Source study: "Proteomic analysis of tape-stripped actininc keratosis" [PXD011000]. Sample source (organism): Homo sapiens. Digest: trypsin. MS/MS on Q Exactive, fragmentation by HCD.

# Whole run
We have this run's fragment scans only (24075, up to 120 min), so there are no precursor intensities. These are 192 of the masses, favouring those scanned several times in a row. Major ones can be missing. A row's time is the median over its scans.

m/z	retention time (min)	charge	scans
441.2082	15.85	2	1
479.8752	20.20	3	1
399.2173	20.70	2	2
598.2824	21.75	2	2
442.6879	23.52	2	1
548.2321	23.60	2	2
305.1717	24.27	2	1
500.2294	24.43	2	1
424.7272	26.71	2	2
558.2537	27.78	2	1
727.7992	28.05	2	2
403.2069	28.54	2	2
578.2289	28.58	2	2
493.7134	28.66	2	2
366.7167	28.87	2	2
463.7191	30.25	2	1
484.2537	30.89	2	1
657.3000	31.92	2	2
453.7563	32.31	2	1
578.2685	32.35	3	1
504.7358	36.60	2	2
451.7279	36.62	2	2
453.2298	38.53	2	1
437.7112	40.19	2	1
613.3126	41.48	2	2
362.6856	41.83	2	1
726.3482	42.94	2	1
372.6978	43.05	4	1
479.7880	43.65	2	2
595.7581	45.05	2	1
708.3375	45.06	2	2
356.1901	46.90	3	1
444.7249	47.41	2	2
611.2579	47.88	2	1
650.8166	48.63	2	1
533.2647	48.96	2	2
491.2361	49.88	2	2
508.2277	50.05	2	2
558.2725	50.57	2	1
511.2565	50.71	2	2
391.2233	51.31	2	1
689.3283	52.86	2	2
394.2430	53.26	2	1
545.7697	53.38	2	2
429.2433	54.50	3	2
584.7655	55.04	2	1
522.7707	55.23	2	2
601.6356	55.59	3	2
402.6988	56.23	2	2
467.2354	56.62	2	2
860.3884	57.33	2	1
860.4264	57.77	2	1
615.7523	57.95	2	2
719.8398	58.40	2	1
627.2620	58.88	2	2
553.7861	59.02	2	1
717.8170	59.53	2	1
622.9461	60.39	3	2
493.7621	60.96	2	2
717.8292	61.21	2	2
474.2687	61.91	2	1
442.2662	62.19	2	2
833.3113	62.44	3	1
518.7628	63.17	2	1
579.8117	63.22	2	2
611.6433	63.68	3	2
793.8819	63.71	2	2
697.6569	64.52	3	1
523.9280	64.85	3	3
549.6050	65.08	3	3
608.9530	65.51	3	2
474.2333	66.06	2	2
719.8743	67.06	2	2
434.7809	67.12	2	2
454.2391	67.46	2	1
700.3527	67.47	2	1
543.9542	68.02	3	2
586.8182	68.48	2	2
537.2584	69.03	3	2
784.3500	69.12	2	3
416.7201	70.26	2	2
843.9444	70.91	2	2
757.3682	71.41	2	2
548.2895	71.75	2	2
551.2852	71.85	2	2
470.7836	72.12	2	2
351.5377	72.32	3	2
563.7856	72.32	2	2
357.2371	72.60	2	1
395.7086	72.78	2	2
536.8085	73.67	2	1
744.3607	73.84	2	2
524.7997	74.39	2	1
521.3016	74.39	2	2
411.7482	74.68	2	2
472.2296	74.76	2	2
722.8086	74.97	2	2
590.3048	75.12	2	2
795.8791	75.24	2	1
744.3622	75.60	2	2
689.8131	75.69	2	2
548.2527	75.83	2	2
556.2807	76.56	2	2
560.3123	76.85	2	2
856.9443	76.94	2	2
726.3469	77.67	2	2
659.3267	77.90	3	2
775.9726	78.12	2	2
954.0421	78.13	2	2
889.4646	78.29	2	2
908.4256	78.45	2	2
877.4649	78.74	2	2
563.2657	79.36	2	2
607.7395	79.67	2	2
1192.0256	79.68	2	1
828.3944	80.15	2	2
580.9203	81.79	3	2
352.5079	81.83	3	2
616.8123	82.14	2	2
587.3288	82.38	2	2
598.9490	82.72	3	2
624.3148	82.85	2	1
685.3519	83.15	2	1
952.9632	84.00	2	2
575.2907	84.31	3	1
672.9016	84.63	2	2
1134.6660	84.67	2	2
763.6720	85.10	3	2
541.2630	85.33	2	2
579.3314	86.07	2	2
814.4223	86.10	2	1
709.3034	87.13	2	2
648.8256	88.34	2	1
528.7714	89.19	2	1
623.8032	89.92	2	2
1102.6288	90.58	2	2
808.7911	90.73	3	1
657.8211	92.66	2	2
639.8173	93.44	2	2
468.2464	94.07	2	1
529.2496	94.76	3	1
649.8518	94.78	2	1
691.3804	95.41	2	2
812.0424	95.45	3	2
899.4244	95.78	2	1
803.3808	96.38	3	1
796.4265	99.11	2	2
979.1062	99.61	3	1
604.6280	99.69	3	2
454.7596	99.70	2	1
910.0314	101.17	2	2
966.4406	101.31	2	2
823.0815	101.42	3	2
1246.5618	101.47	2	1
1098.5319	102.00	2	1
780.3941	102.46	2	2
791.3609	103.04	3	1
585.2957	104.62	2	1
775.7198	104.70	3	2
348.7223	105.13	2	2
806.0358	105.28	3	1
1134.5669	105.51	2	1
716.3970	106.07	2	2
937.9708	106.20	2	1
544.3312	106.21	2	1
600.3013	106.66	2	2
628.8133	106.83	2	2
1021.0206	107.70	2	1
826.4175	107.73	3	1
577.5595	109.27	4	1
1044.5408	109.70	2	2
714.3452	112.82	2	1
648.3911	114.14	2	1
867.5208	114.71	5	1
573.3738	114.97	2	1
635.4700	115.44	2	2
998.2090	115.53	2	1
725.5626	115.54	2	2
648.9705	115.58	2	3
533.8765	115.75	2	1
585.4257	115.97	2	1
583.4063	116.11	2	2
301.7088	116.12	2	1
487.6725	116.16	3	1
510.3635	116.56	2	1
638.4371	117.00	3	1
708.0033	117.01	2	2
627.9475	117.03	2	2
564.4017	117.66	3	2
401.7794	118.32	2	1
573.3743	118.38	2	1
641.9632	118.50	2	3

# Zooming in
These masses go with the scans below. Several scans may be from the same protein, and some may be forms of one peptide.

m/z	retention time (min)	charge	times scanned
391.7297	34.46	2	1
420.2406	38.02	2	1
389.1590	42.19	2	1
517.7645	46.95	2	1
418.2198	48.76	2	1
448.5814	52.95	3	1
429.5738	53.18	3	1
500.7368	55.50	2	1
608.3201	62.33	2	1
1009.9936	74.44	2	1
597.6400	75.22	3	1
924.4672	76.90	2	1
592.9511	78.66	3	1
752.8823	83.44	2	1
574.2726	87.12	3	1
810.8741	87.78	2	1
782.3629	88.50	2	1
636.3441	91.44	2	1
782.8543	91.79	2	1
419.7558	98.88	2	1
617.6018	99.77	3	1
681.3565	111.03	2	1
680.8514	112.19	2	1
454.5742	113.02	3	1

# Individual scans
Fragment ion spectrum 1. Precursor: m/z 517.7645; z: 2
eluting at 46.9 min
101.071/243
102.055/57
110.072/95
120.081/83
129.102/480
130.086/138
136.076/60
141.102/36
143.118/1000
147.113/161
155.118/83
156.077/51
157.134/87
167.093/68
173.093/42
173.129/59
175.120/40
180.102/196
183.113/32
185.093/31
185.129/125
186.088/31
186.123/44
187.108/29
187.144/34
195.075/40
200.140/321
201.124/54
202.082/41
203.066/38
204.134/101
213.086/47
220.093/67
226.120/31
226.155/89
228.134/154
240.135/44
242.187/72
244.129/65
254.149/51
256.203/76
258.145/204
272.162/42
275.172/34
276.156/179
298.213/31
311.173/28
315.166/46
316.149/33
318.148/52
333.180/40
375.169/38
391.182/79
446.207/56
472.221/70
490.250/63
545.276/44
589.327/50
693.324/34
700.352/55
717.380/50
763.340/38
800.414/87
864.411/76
Peak labels: 101.071 is imm. Q, 102.055 is imm. E, 129.102 is y(1)-H2O, 130.086 is y(1)-NH3, 143.118 is a(1), 147.113 is y(1), 254.149 is b(2)-CH4SO, 258.145 is y(2)-H2O, 276.156 is y(2), 318.148 is b(2), 375.169 is internal M[Oxidation]QV, 391.182 is y(3), 446.207 is b(3), 490.250 is y(4), 545.276 is b(4), 700.352 is y(6)-NH3, 717.380 is y(6), 800.414 is y(7)-CH4SO, 864.411 is y(7)
Peptide call: [Carbamidomethyl]-IM[Oxidation]QVVDEK
Est. probability: 90%

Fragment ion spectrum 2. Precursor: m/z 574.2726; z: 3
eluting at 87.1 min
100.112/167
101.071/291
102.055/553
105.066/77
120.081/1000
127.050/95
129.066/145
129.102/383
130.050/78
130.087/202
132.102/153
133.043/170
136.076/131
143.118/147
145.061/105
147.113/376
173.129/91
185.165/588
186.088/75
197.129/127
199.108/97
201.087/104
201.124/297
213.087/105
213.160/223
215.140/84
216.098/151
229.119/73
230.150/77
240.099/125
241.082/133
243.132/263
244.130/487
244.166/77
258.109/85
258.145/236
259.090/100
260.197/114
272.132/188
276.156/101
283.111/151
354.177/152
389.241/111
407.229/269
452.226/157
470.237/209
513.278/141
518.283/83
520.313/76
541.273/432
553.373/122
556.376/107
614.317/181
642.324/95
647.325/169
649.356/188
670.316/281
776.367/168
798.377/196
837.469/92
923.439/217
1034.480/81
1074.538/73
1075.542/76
Peak labels: 101.071 is imm. Q, 102.055 is imm. E, 120.081 is imm. F, 129.102 is y(1)-H2O, 130.087 is y(1)-NH3, 147.113 is y(1), 258.145 is y(2)-H2O, 276.156 is y(2), 389.241 is y(3), 452.226 is b(4)-H2O, 470.237 is b(4), 513.278 is a(5), 518.283 is y(4), 541.273 is b(5), 642.324 is a(6), 647.325 is y(5), 670.316 is b(6), 776.367 is y(6), 798.377 is b(7), 923.439 is y(7)
Peptide call: RDPTAEQFQ[Deamidated]EELEK
Est. probability: 99%

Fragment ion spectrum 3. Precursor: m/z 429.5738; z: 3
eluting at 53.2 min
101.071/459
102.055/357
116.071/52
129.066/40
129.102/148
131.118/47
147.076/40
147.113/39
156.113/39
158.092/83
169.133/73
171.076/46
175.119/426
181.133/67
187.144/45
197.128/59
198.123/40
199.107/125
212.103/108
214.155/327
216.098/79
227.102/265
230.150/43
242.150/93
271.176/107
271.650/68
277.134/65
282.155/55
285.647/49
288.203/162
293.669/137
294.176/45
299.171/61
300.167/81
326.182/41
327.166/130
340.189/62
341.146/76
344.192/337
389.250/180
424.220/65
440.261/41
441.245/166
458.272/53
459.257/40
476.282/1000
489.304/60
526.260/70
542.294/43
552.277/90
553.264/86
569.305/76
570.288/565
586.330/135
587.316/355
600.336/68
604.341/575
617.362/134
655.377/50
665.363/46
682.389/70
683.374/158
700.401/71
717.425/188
Peak labels: 101.071 is imm. Q, 102.055 is imm. E, 158.092 is y(1)-NH3, 175.119 is y(1), 199.107 is internal PE-CO, 212.103 is internal NP, 214.155 is internal IQ-CO, 216.098 is internal TN, 227.102 is internal PE, 230.150 is b(2), 242.150 is internal IQ, 271.176 is y(2)-NH3, 277.134 is b(5)-NH3++, 285.647 is b(5)++, 288.203 is y(2), 293.669 is y(5)-H2O++, 326.182 is b(3)-H2O, 327.166 is b(3)-NH3, 340.189 is internal PEI, 341.146 is internal NPE, 344.192 is b(3), 389.250 is y(3), 424.220 is b(4)-NH3, 441.245 is b(4), 458.272 is y(4)-H2O, 459.257 is y(4)-NH3, 476.282 is y(4), 542.294 is a(5), 552.277 is b(5)-H2O, 553.264 is b(5)-NH3, 570.288 is b(5), 586.330 is y(5)-H2O, 587.316 is y(5)-NH3, 604.341 is y(5), 655.377 is a(6), 665.363 is b(6)-H2O, 683.374 is b(6), 700.401 is y(6)-NH3, 717.425 is y(6)
Peptide call: KTNPEIQSTLR
Est. probability: 99%

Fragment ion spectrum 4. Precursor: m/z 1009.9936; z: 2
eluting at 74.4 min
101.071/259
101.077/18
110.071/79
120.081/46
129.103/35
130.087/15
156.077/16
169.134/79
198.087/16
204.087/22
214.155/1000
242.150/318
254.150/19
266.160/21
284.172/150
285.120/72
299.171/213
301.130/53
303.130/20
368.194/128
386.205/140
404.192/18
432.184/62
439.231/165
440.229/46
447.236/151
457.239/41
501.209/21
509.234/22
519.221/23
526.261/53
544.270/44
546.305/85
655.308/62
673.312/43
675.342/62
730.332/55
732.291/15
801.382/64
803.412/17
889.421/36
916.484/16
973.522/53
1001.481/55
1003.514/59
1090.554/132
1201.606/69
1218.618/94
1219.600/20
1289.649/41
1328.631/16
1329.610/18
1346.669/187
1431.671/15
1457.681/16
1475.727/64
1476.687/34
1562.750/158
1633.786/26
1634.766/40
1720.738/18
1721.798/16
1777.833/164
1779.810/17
Peak labels: 101.071 is a(1), 110.071 is imm. H, 129.103 is y(1)-H2O, 130.087 is y(1)-NH3, 214.155 is a(2), 242.150 is b(2), 266.160 is y(2)-H2O, 284.172 is y(2), 285.120 is internal QSS-H2O, 299.171 is b(3), 301.130 is internal YH, 303.130 is internal QSS, 368.194 is b(4)-H2O, 386.205 is b(4), 439.231 is b(5)-H2O, 447.236 is y(3), 457.239 is b(5), 526.261 is b(6)-H2O, 544.270 is b(6), 546.305 is y(4), 655.308 is b(7)-H2O, 673.312 is b(7), 675.342 is y(5), 730.332 is b(8), 801.382 is b(9), 803.412 is y(6), 889.421 is y(17)++, 916.484 is y(7), 1001.481 is parent-NH3++, 1003.514 is y(8), 1090.554 is y(9), 1201.606 is y(10)-NH3, 1218.618 is y(10), 1289.649 is y(11), 1346.669 is y(12), 1457.681 is y(13)-H2O, 1475.727 is y(13), 1562.750 is y(14), 1633.786 is y(15), 1777.833 is y(17)
Peptide call: [Carbamidomethyl]-AIGSASEGAQSSLQEVYHK
Est. probability: 70%
Lower-ranked matches: something unlisted, probability 30%

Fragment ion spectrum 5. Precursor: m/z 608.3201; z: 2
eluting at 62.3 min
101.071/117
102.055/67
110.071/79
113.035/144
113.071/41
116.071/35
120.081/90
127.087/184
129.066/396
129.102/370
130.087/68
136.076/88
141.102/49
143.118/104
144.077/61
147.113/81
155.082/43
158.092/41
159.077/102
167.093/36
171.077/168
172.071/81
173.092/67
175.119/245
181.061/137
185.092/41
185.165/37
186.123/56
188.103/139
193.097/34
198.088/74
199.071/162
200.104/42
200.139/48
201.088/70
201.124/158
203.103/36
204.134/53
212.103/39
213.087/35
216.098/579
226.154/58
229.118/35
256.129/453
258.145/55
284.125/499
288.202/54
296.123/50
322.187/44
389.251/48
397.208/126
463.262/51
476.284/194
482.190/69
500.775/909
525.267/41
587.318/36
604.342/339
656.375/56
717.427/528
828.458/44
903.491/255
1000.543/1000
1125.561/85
Compared with scan 3, this peptide measures about 71.07 Da lighter. Recurring here: that scan's y(1), y(2), y(3), y(4), y(5) and y(6).
Peak labels: 101.071 is imm. Q, 158.092 is y(1)-NH3, 175.119 is y(1), 188.103 is a(2), 198.088 is b(2)-H2O, 199.071 is b(2)-NH3, 212.103 is internal NP, 216.098 is b(2), 256.129 is internal PE[Carbamidomethyl]-CO, 284.125 is internal PE[Carbamidomethyl], 288.202 is y(2), 296.123 is b(3)-NH3, 389.251 is y(3), 397.208 is internal PE[Carbamidomethyl]I, 476.284 is y(4), 482.190 is b(4)-NH3, 500.775 is y(8)++, 525.267 is internal PE[Carbamidomethyl]IQ, 587.318 is y(5)-NH3, 604.342 is y(5), 717.427 is y(6), 903.491 is y(7), 1000.543 is y(8)
Peptide call: TNPE[Carbamidomethyl]IQSTLR
Est. probability: 90%

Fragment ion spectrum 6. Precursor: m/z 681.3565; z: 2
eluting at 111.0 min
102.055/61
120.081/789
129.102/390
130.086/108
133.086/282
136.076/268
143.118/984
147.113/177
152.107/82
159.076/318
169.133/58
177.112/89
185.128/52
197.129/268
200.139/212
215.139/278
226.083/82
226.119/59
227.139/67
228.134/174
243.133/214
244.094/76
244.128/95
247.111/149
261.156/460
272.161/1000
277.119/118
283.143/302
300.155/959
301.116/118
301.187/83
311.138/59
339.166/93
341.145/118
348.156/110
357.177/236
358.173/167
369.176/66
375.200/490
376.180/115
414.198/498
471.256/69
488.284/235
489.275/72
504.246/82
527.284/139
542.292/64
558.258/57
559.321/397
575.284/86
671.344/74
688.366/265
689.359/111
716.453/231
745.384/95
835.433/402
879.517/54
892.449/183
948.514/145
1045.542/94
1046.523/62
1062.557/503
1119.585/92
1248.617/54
Peak labels: 102.055 is imm. E, 120.081 is imm. F, 129.102 is y(1)-H2O, 130.086 is y(1)-NH3, 143.118 is a(1), 147.113 is y(1), 185.128 is internal AL, 200.139 is internal NL-CO, 226.083 is internal EN-H2O, 228.134 is internal NL, 244.094 is internal EN, 244.128 is y(2)-NH3, 261.156 is y(2), 272.161 is a(2), 277.119 is internal FE, 300.155 is b(2), 339.166 is internal ENL-H2O, 348.156 is internal FEA, 357.177 is internal ENL, 358.173 is y(3)-NH3, 375.200 is y(3), 414.198 is b(3), 471.256 is y(4)-NH3, 488.284 is y(4), 504.246 is internal ENLF, 527.284 is b(4), 542.292 is y(5)-NH3, 559.321 is y(5), 671.344 is y(6)-NH3, 688.366 is y(6), 835.433 is y(7), 948.514 is y(8), 1045.542 is y(9)-NH3, 1062.557 is y(9)
Peptide call: [Carbamidomethyl]-LENLFEALNNK
Est. probability: 50%
Lower-ranked matches: LE[Carbamidomethyl]NLFEALNNK, probability 25%; something unlisted, probability 25%
The site of the modification is ambiguous.

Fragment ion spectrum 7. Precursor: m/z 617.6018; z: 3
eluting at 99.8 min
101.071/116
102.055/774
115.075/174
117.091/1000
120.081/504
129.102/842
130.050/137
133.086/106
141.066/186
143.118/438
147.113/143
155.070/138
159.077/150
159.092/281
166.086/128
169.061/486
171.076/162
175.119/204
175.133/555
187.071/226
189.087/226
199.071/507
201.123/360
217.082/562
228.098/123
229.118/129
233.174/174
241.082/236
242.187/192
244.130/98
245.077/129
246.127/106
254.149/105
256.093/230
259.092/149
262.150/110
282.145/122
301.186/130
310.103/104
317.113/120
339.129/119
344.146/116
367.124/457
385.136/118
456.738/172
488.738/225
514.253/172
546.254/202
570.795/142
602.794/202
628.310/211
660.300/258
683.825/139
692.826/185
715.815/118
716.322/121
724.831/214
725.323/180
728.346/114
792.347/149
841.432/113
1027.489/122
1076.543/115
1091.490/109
Peak labels: 102.055 is a(1), 120.081 is imm. F, 159.077 is a(2), 169.061 is b(2)-H2O, 175.119 is y(1), 187.071 is b(2), 256.093 is b(3)-H2O, 344.146 is internal DLD, 385.136 is b(4)-H2O, 456.738 is y(7)-CH4SO++, 488.738 is y(7)++, 514.253 is y(8)-CH4SO++, 546.254 is y(8)++, 570.795 is y(9)-CH4SO++, 602.794 is y(9)++, 628.310 is y(10)-CH4SO++, 660.300 is y(10)++, 692.826 is y(11)-CH4SO++, 715.815 is y(11)-H2O++, 716.322 is y(11)-NH3++, 724.831 is y(11)++, 728.346 is y(5)-CH4SO, 792.347 is y(5), 841.432 is y(6)-CH4SO, 1091.490 is y(8)
Peptide call: EGSEEDLDALEH[Carbamidomethyl]M[Oxidation]FR
Est. probability: 60%
Lower-ranked matches: EGSEEDLDALE[Carbamidomethyl]HM[Oxidation]FR, probability 15%; something unlisted, probability 25%
The site of the modification is ambiguous.

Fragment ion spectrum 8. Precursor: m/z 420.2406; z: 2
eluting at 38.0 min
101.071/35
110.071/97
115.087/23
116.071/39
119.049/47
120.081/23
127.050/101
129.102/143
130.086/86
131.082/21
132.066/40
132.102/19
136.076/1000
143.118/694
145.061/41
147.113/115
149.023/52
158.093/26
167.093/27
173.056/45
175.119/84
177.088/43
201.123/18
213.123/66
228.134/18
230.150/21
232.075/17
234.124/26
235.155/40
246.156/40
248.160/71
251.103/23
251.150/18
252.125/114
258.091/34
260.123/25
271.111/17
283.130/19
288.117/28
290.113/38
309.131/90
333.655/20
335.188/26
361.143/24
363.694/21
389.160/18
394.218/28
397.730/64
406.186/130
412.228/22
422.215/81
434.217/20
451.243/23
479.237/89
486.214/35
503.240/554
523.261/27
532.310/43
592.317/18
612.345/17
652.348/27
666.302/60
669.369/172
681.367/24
Peak labels: 110.071 is imm. H, 129.102 is y(1)-H2O, 130.086 is y(1)-NH3, 143.118 is a(1), 147.113 is y(1), 228.134 is b(2), 230.150 is y(2)-H2O, 248.160 is y(2), 309.131 is internal GNH, 335.188 is y(6)++, 422.215 is internal GNHI, 451.243 is a(4), 479.237 is b(4), 592.317 is b(5), 612.345 is y(5), 669.369 is y(6)
Peptide call: [Carbamidomethyl]-IGNHITK
Est. probability: 85%
Lower-ranked matches: something unlisted, probability 15%

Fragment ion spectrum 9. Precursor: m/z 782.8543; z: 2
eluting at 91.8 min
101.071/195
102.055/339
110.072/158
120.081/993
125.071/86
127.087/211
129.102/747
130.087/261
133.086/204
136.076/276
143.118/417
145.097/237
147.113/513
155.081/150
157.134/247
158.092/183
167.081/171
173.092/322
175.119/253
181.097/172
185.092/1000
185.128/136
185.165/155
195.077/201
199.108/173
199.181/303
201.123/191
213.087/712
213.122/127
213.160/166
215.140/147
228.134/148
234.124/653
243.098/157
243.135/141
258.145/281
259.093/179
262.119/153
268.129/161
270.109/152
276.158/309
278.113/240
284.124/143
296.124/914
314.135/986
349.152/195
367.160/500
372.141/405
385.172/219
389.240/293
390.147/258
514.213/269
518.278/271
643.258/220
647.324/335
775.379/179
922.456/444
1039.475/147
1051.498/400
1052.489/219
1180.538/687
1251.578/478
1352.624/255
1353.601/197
Compared with scan 2, the neutral mass is about 156.10 Da lighter. Recurring here: scan 2's y(1), y(2), y(3), y(4) and y(5). Moved by the same mass: scan 2's b(4) to 314.135 (b(3) here), b(5) to 385.172 (b(4) here), b(6) to 514.213 (b(5) here).
Peak labels: 101.071 is imm. Q, 102.055 is imm. E, 120.081 is imm. F, 129.102 is y(1)-H2O, 130.087 is y(1)-NH3, 145.097 is internal TA-CO, 147.113 is y(1), 155.081 is internal TA-H2O, 173.092 is internal TA, 181.097 is internal PT-H2O, 185.092 is a(2), 195.077 is b(2)-H2O, 199.108 is internal PT, 213.087 is b(2), 215.140 is internal EL-CO, 243.135 is internal EL, 258.145 is y(2)-H2O, 259.093 is internal EQ[Deamidated], 276.158 is y(2), 296.124 is b(3)-H2O, 314.135 is b(3), 367.160 is b(4)-H2O, 385.172 is b(4), 389.240 is y(3), 514.213 is b(5), 518.278 is y(4), 643.258 is b(6), 647.324 is y(5), 775.379 is y(6), 922.456 is y(7), 1051.498 is y(8), 1180.538 is y(9), 1251.578 is y(10), 1352.624 is y(11)
Peptide call: DPTAEQ[Deamidated]FQEELEK
Est. probability: 99%

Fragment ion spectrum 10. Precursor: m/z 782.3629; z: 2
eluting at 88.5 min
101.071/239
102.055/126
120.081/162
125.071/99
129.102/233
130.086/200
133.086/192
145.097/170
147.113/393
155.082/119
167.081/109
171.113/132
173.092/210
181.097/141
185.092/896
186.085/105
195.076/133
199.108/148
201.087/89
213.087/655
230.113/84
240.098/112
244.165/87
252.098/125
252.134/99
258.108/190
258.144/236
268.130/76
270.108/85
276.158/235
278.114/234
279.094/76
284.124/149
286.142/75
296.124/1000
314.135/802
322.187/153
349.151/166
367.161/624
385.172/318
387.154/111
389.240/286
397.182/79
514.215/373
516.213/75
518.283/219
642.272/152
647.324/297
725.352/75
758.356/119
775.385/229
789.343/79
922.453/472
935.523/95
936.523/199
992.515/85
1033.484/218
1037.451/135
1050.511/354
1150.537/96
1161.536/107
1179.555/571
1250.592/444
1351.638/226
Against scan 9, this peptide measures about 0.98 Da lighter. Shared peaks include scan 9's b(5), y(1), y(2), y(3), y(4), y(5), y(6) and y(7). Shifted by that mass: that scan's b(6) to 642.272, y(8) to 1050.511, y(9) to 1179.555, y(10) to 1250.592, y(11) to 1351.638.
Peak labels: 101.071 is imm. Q, 102.055 is imm. E, 120.081 is imm. F, 129.102 is y(1)-H2O, 130.086 is y(1)-NH3, 145.097 is internal TA-CO, 147.113 is y(1), 155.082 is internal TA-H2O, 171.113 is internal PT-CO, 173.092 is internal TA, 181.097 is internal PT-H2O, 185.092 is a(2), 195.076 is b(2)-H2O, 199.108 is internal PT, 201.087 is internal AE, 213.087 is b(2), 230.113 is internal EQ-CO, 240.098 is internal EQ-H2O, 258.108 is internal EQ, 258.144 is y(2)-H2O, 276.158 is y(2), 286.142 is a(3), 296.124 is b(3)-H2O, 314.135 is b(3), 367.161 is b(4)-H2O, 385.172 is b(4), 387.154 is internal QEE, 389.240 is y(3), 514.215 is b(5), 518.283 is y(4), 642.272 is b(6), 647.324 is y(5), 758.356 is y(6)-NH3, 775.385 is y(6), 789.343 is b(7), 922.453 is y(7), 1033.484 is y(8)-NH3, 1050.511 is y(8), 1161.536 is y(9)-H2O, 1179.555 is y(9), 1250.592 is y(10), 1351.638 is y(11)
Peptide call: DPTAEQFQEELEK
Est. probability: 99%

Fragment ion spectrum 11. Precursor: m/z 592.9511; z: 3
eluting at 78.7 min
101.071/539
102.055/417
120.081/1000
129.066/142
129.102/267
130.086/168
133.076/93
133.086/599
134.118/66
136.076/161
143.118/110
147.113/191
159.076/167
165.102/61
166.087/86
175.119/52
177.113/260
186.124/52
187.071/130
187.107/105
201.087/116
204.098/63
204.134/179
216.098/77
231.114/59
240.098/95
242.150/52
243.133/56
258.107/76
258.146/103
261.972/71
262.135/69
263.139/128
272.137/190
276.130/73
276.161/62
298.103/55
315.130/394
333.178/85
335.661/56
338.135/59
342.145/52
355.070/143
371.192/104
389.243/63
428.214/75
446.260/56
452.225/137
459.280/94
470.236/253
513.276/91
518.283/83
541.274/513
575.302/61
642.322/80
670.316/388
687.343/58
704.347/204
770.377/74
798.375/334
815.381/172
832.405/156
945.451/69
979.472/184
Peak labels: 101.071 is imm. Q, 102.055 is imm. E, 120.081 is imm. F, 129.102 is y(1)-H2O, 130.086 is y(1)-NH3, 147.113 is y(1), 201.087 is internal AE, 240.098 is internal EQ-H2O, 243.133 is internal EL, 258.107 is internal EQ, 258.146 is y(2)-H2O, 262.135 is b(5)-H2O++, 272.137 is b(2), 315.130 is internal QE[Carbamidomethyl], 335.661 is b(6)++, 389.243 is y(3), 452.225 is b(4)-H2O, 470.236 is b(4), 513.276 is a(5), 518.283 is y(4), 541.274 is b(5), 642.322 is a(6), 670.316 is b(6), 704.347 is y(5), 770.377 is a(7), 798.375 is b(7), 815.381 is y(6)-NH3, 832.405 is y(6), 945.451 is b(8), 979.472 is y(7)
Peptide call: RDPTAEQFQE[Carbamidomethyl]ELEK
Est. probability: 40%
Lower-ranked matches: RDPTAEQFQEE[Carbamidomethyl]LEK, probability 25%; RDPTAEQFQEELE[Carbamidomethyl]K, probability 10%; something unlisted, probability 25%
The site of the modification is ambiguous.

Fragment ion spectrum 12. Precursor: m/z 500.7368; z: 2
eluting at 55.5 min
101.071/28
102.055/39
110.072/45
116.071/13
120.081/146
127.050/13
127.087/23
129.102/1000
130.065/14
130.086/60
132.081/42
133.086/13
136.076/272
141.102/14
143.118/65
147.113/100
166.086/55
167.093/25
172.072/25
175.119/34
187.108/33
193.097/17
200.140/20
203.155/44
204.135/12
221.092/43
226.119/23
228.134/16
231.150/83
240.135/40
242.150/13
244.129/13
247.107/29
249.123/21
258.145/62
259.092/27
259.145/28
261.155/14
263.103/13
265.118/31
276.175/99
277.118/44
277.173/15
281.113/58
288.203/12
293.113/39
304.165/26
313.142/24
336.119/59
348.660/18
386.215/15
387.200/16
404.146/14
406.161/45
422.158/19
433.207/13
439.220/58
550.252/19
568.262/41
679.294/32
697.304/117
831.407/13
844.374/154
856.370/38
Peak labels: 102.055 is imm. E, 120.081 is imm. F, 129.102 is a(1), 130.086 is y(1)-NH3, 136.076 is imm. Y, 147.113 is y(1), 249.123 is internal FE-CO, 258.145 is y(2)-H2O, 259.092 is internal EE, 265.118 is internal EY-CO, 276.175 is a(2), 277.118 is internal FE, 293.113 is internal EY, 304.165 is b(2), 404.146 is internal EEY-H2O, 406.161 is internal FEE, 422.158 is internal EEY, 433.207 is b(3), 439.220 is y(3), 550.252 is y(4)-H2O, 568.262 is y(4), 679.294 is y(5)-H2O, 697.304 is y(5), 844.374 is y(6)
Peptide call: [Carbamidomethyl]-VFEEYEK
Est. probability: 90%

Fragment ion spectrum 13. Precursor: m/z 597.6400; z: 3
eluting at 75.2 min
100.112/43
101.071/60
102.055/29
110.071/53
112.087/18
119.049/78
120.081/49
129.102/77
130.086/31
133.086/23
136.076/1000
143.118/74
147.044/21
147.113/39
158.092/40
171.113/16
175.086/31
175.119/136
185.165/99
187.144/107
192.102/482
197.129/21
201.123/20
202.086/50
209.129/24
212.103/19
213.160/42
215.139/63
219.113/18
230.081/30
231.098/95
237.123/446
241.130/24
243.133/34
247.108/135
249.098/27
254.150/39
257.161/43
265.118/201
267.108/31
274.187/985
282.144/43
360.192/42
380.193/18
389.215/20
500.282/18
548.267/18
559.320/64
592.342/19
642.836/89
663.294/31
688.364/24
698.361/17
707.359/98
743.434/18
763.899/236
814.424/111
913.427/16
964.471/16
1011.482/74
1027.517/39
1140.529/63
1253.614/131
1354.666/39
Peak labels: 101.071 is imm. Q, 102.055 is imm. E, 112.087 is imm. R-NH3, 136.076 is imm. Y, 143.118 is internal GI-CO, 158.092 is y(1)-NH3, 171.113 is internal GI, 175.119 is y(1), 187.144 is internal TL-CO, 197.129 is internal TL-H2O, 212.103 is internal PN, 215.139 is internal TL, 231.098 is internal ET, 237.123 is a(2), 243.133 is internal LE, 247.108 is b(2)-H2O, 257.161 is y(2)-NH3, 265.118 is b(2), 274.187 is y(2), 360.192 is b(3)-H2O, 389.215 is y(3), 500.282 is internal LETR, 559.320 is y(5), 642.836 is y(11)++, 688.364 is y(6), 707.359 is y(12)++, 763.899 is y(13)++, 814.424 is y(14)++, 1027.517 is y(9)
Peptide call: YTLETRPNQEGIDVR
Est. probability: 99%

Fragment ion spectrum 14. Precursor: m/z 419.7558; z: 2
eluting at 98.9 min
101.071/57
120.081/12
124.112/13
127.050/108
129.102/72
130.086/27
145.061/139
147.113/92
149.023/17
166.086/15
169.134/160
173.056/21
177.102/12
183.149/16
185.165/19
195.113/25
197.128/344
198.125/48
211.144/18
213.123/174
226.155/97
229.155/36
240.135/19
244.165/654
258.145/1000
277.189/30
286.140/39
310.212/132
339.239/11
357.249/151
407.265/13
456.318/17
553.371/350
Peak labels: 129.102 is y(1)-H2O, 130.086 is y(1)-NH3, 145.061 is a(1), 147.113 is y(1), 169.134 is internal PV-CO, 173.056 is b(1), 183.149 is internal IP-CO, 197.128 is internal PV, 211.144 is internal IP, 226.155 is y(2)-H2O, 244.165 is y(2), 258.145 is a(2), 277.189 is y(5)++, 286.140 is b(2), 310.212 is internal IPV, 339.239 is y(3)-H2O, 357.249 is y(3), 407.265 is internal PVLP, 456.318 is y(4), 553.371 is y(5)
Peptide call: [Carbamidomethyl]-DIPVLPK
Est. probability: 85%
Lower-ranked matches: something unlisted, probability 15%

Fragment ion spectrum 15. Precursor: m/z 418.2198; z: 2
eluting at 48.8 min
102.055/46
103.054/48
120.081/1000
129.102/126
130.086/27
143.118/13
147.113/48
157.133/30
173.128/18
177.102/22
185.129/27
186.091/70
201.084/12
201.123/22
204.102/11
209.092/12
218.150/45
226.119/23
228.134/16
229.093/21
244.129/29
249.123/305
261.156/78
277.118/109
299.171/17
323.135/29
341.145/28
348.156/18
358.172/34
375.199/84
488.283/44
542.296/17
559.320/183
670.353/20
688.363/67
Peak labels: 102.055 is imm. E, 120.081 is imm. F, 129.102 is y(1)-H2O, 130.086 is y(1)-NH3, 147.113 is y(1), 157.133 is internal AL-CO, 185.129 is internal AL, 228.134 is internal LN, 229.093 is internal NN, 244.129 is y(2)-NH3, 249.123 is a(2), 261.156 is y(2), 277.118 is b(2), 299.171 is internal ALN, 348.156 is b(3), 358.172 is y(3)-NH3, 375.199 is y(3), 488.283 is y(4), 542.296 is y(5)-NH3, 559.320 is y(5), 670.353 is y(6)-H2O, 688.363 is y(6)
Peptide call: FEALNNK
Est. probability: 99%

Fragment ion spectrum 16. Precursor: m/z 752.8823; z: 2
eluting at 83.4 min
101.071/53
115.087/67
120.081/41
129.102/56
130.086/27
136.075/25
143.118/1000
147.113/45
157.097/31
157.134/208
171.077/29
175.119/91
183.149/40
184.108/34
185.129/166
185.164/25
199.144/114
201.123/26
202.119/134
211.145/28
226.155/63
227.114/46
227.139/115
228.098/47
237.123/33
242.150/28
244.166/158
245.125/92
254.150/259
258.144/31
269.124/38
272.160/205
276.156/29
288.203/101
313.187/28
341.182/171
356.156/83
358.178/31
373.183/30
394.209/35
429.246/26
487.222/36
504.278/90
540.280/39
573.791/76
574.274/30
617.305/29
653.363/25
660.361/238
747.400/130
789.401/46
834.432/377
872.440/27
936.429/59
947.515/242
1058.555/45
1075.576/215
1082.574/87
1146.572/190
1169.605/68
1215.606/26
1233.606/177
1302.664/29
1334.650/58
Peak labels: 129.102 is y(1)-H2O, 130.086 is y(1)-NH3, 143.118 is a(1), 147.113 is y(1), 183.149 is internal PL-CO, 201.123 is internal SI, 211.145 is internal PL, 244.166 is a(2), 254.150 is b(2)-H2O, 258.144 is y(2)-H2O, 272.160 is b(2), 276.156 is y(2), 341.182 is b(3)-H2O, 358.178 is internal PLM[Oxidation], 487.222 is internal PLM[Oxidation]E, 573.791 is y(10)++, 617.305 is y(11)++, 660.361 is y(6), 789.401 is y(7), 872.440 is y(8)-CH4SO, 936.429 is y(8), 1082.574 is y(10)-CH4SO, 1146.572 is y(10), 1169.605 is y(11)-CH4SO, 1233.606 is y(11), 1334.650 is y(12)
Peptide call: [Carbamidomethyl]-ITSPLM[Oxidation]EPSSIEK
Est. probability: 85%
Lower-ranked matches: something unlisted, probability 15%

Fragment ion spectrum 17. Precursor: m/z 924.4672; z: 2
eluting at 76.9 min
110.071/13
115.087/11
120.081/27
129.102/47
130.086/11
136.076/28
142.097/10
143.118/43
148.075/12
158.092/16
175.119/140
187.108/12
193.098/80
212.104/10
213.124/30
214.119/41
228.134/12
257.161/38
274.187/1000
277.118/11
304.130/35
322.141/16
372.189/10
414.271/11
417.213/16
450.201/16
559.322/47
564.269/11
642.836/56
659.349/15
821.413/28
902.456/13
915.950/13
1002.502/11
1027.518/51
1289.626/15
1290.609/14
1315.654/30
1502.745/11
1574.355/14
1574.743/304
Peak labels: 136.076 is imm. Y, 158.092 is y(1)-NH3, 175.119 is y(1), 193.098 is a(1), 212.104 is internal PN, 257.161 is y(2)-NH3, 274.187 is y(2), 304.130 is b(2)-H2O, 322.141 is b(2), 372.189 is y(3)-NH3, 417.213 is b(3)-H2O, 559.322 is y(5), 564.269 is b(4), 642.836 is y(11)++, 821.413 is b(6), 915.950 is parent-NH3++, 1027.518 is y(9), 1289.626 is b(10), 1574.743 is b(13)
Peptide call: [Carbamidomethyl]-YTLETRPNQEGIDVR
Est. probability: 40%
Lower-ranked matches: something unlisted, probability 60%

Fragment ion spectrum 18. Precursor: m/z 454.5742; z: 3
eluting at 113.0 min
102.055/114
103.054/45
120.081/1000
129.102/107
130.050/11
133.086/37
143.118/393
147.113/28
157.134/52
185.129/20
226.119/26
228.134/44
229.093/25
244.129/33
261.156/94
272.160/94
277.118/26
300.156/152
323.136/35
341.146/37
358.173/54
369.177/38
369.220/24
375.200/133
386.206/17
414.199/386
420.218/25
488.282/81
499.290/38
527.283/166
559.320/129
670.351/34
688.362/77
Against scan 15, this peptide measures about 526.28 Da heavier. Recurring here: scan 15's y(1), y(2), y(3), y(4), y(5) and y(6).
Peak labels: 102.055 is imm. E, 120.081 is imm. F, 129.102 is y(1)-H2O, 143.118 is a(1), 147.113 is y(1), 157.134 is internal AL-CO, 185.129 is internal AL, 228.134 is internal NL, 229.093 is internal NN, 244.129 is y(2)-NH3, 261.156 is y(2), 272.160 is a(2), 277.118 is internal FE, 300.156 is b(2), 358.173 is y(3)-NH3, 375.200 is y(3), 386.206 is a(3), 414.199 is b(3), 488.282 is y(4), 499.290 is a(4), 527.283 is b(4), 559.320 is y(5), 670.351 is y(6)-H2O, 688.362 is y(6)
Peptide call: [Carbamidomethyl]-LENLFEALNNK
Est. probability: 75%
Lower-ranked matches: something unlisted, probability 25%

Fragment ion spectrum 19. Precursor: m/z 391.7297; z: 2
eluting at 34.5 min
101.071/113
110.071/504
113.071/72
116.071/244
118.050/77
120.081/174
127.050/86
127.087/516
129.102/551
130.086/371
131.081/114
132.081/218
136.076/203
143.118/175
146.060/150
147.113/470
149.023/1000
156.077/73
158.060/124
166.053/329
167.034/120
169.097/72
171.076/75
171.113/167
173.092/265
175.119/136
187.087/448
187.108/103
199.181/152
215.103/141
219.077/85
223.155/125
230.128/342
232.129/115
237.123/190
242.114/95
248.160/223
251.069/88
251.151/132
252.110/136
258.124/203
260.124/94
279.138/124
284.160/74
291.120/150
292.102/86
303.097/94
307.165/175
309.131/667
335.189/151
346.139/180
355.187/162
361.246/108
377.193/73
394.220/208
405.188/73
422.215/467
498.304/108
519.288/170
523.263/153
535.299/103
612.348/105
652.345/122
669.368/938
Against scan 8, the neutral mass is about 57.02 Da lighter. Shared peaks include scan 8's y(1), y(2), y(5), y(6) and y(6)++. Moved by the same mass: scan 8's b(2) to 171.113, b(4) to 422.215, b(5) to 535.299.
Peak labels: 110.071 is imm. H, 129.102 is y(1)-H2O, 130.086 is y(1)-NH3, 143.118 is a(2), 147.113 is y(1), 171.113 is b(2), 248.160 is y(2), 309.131 is internal GNH, 335.189 is y(6)++, 361.246 is y(3), 394.220 is a(4), 405.188 is b(4)-NH3, 422.215 is b(4), 498.304 is y(4), 535.299 is b(5), 612.348 is y(5), 652.345 is y(6)-NH3, 669.368 is y(6)
Peptide call: IGNHITK
Est. probability: 99%

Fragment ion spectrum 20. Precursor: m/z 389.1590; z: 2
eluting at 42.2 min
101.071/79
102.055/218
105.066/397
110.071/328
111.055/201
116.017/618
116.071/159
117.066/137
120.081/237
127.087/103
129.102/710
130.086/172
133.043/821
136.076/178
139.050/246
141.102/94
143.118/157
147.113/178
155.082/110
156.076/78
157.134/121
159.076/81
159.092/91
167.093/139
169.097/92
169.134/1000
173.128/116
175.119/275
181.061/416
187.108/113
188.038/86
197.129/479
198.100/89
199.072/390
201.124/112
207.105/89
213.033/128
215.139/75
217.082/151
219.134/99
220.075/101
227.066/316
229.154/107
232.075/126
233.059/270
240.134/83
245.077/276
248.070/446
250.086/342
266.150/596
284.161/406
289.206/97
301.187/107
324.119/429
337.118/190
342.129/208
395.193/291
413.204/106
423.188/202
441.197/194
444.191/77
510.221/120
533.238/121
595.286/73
Peak labels: 102.055 is a(1), 133.043 is imm. C(cam), 217.082 is a(2), 227.066 is b(2)-H2O, 232.075 is y(2)-H2O, 245.077 is b(2), 250.086 is y(2), 324.119 is b(3)-H2O, 337.118 is y(3), 342.129 is b(3), 413.204 is a(4), 423.188 is b(4)-H2O, 441.197 is b(4), 510.221 is b(5)-H2O, 533.238 is y(5)
Peptide call: EDPVSC[Carbamidomethyl]A
Est. probability: 95%

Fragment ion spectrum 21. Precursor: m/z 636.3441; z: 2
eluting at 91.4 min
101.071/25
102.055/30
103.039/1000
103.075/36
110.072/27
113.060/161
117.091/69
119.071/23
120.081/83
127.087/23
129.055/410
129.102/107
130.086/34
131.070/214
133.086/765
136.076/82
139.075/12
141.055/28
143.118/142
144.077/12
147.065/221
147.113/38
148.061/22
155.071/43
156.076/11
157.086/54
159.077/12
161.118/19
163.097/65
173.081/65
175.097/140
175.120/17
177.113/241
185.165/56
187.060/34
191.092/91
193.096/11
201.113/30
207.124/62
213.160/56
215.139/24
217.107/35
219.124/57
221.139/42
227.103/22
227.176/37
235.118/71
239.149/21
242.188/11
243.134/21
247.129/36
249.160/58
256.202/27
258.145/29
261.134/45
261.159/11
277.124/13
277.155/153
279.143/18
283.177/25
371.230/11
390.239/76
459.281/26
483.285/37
Peak labels: nothing assigned
Peptide call: unknown

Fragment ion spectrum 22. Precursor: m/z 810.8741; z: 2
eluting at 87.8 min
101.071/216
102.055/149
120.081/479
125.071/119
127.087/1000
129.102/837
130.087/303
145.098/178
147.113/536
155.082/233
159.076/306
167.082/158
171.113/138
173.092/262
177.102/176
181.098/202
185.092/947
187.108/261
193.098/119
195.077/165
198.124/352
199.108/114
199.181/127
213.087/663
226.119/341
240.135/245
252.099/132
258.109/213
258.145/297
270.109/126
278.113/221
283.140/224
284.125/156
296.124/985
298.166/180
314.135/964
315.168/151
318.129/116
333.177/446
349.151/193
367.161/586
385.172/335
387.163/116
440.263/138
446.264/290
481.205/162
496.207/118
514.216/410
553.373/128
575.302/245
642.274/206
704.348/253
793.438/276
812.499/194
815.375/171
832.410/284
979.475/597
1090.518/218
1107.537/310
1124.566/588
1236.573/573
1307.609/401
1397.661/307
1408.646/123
Against scan 10, the neutral mass is about 57.02 Da heavier. The peaks in common include scan 10's b(2), b(3), b(4), b(5), b(6) and y(1). Shifted by that mass: that scan's y(2) to 333.177, y(3) to 446.264, y(4) to 575.302, y(5) to 704.348, y(6) to 832.410.
Peak labels: 101.071 is imm. Q, 102.055 is imm. E, 120.081 is imm. F, 129.102 is y(1)-H2O, 130.087 is y(1)-NH3, 145.098 is internal TA-CO, 147.113 is y(1), 155.082 is internal TA-H2O, 171.113 is internal PT-CO, 173.092 is internal TA, 181.098 is internal PT-H2O, 185.092 is a(2), 195.077 is b(2)-H2O, 199.108 is internal PT, 213.087 is b(2), 258.109 is internal EQ, 296.124 is b(3)-H2O, 314.135 is b(3), 315.168 is y(2)-H2O, 333.177 is y(2), 367.161 is b(4)-H2O, 385.172 is b(4), 446.264 is y(3), 496.207 is b(5)-H2O, 514.216 is b(5), 575.302 is y(4), 642.274 is b(6), 704.348 is y(5), 815.375 is y(6)-NH3, 832.410 is y(6), 979.475 is y(7), 1090.518 is y(8)-NH3, 1107.537 is y(8), 1236.573 is y(9), 1307.609 is y(10), 1408.646 is y(11)
Peptide call: DPTAEQFQEELE[Carbamidomethyl]K
Est. probability: 90%

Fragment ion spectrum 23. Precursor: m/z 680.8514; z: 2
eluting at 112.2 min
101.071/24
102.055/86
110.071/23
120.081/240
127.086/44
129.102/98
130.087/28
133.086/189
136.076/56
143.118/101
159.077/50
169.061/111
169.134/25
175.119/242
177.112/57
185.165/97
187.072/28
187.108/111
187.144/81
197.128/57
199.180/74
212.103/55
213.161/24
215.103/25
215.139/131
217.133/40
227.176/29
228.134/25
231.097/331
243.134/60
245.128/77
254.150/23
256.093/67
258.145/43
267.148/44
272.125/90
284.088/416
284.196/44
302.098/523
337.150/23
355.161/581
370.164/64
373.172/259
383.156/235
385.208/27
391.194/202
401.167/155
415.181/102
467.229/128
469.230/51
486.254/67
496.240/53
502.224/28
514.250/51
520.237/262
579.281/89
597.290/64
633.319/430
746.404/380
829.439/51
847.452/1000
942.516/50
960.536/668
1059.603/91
Peak labels: 102.055 is a(1), 159.077 is a(2), 169.061 is b(2)-H2O, 175.119 is y(1), 185.165 is internal VL-CO, 187.072 is b(2), 187.108 is internal DV-CO, 187.144 is internal LT-CO, 197.128 is internal LT-H2O, 199.180 is internal LL-CO, 213.161 is internal VL, 215.103 is internal DV, 215.139 is internal LT, 227.176 is internal LL, 243.134 is internal LE, 272.125 is internal GDV, 284.088 is b(3)-H2O, 302.098 is b(3), 373.172 is a(4), 383.156 is b(4)-H2O, 385.208 is internal GDVL, 391.194 is y(3), 401.167 is b(4), 486.254 is a(5), 496.240 is b(5)-H2O, 502.224 is y(4)-H2O, 514.250 is b(5), 520.237 is y(4), 597.290 is b(6)-H2O, 633.319 is y(5), 746.404 is y(6), 829.439 is y(7)-H2O, 847.452 is y(7), 960.536 is y(8), 1059.603 is y(9)
Peptide call: EGDVLTLLESER
Est. probability: 99%

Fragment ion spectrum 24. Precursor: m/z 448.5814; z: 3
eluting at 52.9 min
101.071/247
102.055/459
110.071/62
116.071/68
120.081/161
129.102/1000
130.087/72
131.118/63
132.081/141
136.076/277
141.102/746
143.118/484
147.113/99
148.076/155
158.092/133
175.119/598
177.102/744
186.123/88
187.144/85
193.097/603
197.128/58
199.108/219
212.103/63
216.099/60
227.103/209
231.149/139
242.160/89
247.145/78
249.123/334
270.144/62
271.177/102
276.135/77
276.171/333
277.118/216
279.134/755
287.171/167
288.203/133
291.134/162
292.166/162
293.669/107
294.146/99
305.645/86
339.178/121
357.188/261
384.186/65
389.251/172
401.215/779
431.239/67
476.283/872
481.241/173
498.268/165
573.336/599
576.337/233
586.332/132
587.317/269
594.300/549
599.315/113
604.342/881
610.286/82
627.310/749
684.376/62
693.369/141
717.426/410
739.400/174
Compared with scan 3, this peptide measures about 57.02 Da heavier. The peaks in common include scan 3's y(1), y(2), y(3), y(4), y(5) and y(6). Shifted by that mass: scan 3's b(2) to 287.171, b(3) to 401.215, b(4) to 498.268, b(5) to 627.310.
Peak labels: 101.071 is imm. Q, 102.055 is imm. E, 158.092 is y(1)-NH3, 175.119 is y(1), 186.123 is b(1), 270.144 is b(2)-NH3, 271.177 is y(2)-NH3, 287.171 is b(2), 288.203 is y(2), 293.669 is y(5)-H2O++, 305.645 is b(5)-NH3++, 384.186 is b(3)-NH3, 389.251 is y(3), 401.215 is b(3), 476.283 is y(4), 481.241 is b(4)-NH3, 498.268 is b(4), 586.332 is y(5)-H2O, 587.317 is y(5)-NH3, 599.315 is a(5), 604.342 is y(5), 610.286 is b(5)-NH3, 627.310 is b(5), 717.426 is y(6)
Peptide call: [Carbamidomethyl]-KTNPEIQSTLR
Est. probability: 70%
Lower-ranked matches: something unlisted, probability 30%

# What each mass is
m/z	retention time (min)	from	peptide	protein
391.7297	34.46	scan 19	IGNHITK	IDE
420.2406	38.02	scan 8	[Carbamidomethyl]-IGNHITK	IDE
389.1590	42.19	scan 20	EDPVSC[Carbamidomethyl]A	CASP14
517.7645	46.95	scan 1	[Carbamidomethyl]-IM[Oxidation]QVVDEK	ASAH1
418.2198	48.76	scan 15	FEALNNK	CASP14
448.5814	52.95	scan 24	[Carbamidomethyl]-KTNPEIQSTLR (uncertain)	CASP14, if the peptide is right
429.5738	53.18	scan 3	KTNPEIQSTLR	CASP14
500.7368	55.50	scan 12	[Carbamidomethyl]-VFEEYEK	ANXA8 (or a close relative)
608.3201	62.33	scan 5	TNPE[Carbamidomethyl]IQSTLR	CASP14
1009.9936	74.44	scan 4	[Carbamidomethyl]-AIGSASEGAQSSLQEVYHK (uncertain)	PSMA5, if the peptide is right
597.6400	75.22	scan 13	YTLETRPNQEGIDVR	IDE
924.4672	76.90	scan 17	[Carbamidomethyl]-YTLETRPNQEGIDVR (only a guess)	IDE, if the peptide is right
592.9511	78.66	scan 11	RDPTAEQFQE[Carbamidomethyl]ELEK (only a guess)	CASP14, if the peptide is right
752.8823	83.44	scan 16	[Carbamidomethyl]-ITSPLM[Oxidation]EPSSIEK	PSMA5
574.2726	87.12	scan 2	RDPTAEQFQ[Deamidated]EELEK	CASP14
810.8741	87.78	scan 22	DPTAEQFQEELE[Carbamidomethyl]K	CASP14
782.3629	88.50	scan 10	DPTAEQFQEELEK	CASP14
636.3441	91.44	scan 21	unassigned	-
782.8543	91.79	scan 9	DPTAEQ[Deamidated]FQEELEK	CASP14
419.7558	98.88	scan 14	[Carbamidomethyl]-DIPVLPK	MUCL1
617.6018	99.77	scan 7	EGSEEDLDALEH[Carbamidomethyl]M[Oxidation]FR (uncertain)	CASP14, if the peptide is right
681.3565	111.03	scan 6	[Carbamidomethyl]-LENLFEALNNK (only a guess)	CASP14, if the peptide is right
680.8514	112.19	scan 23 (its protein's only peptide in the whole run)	EGDVLTLLESER	RPS28 (rests on one peptide)
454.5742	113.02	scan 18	[Carbamidomethyl]-LENLFEALNNK (uncertain)	CASP14, if the peptide is right

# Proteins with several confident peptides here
- Scans 2, 3, 5, 9, 10, 15, 20 and 22: 6 peptides of Caspase-14 (CASP14, P31944). These scans cover residues 54-67, 76-82, 109-115 and 226-236 of its 242 residues. Scans 6, 7, 11, 18 and 24 may belong here too.
- Scans 8, 13 and 19: 2 peptides of Insulin-degrading enzyme (IDE, P14735). These scans cover residues 50-56 and 224-238 of its 1019 residues. Scan 17 may belong here too.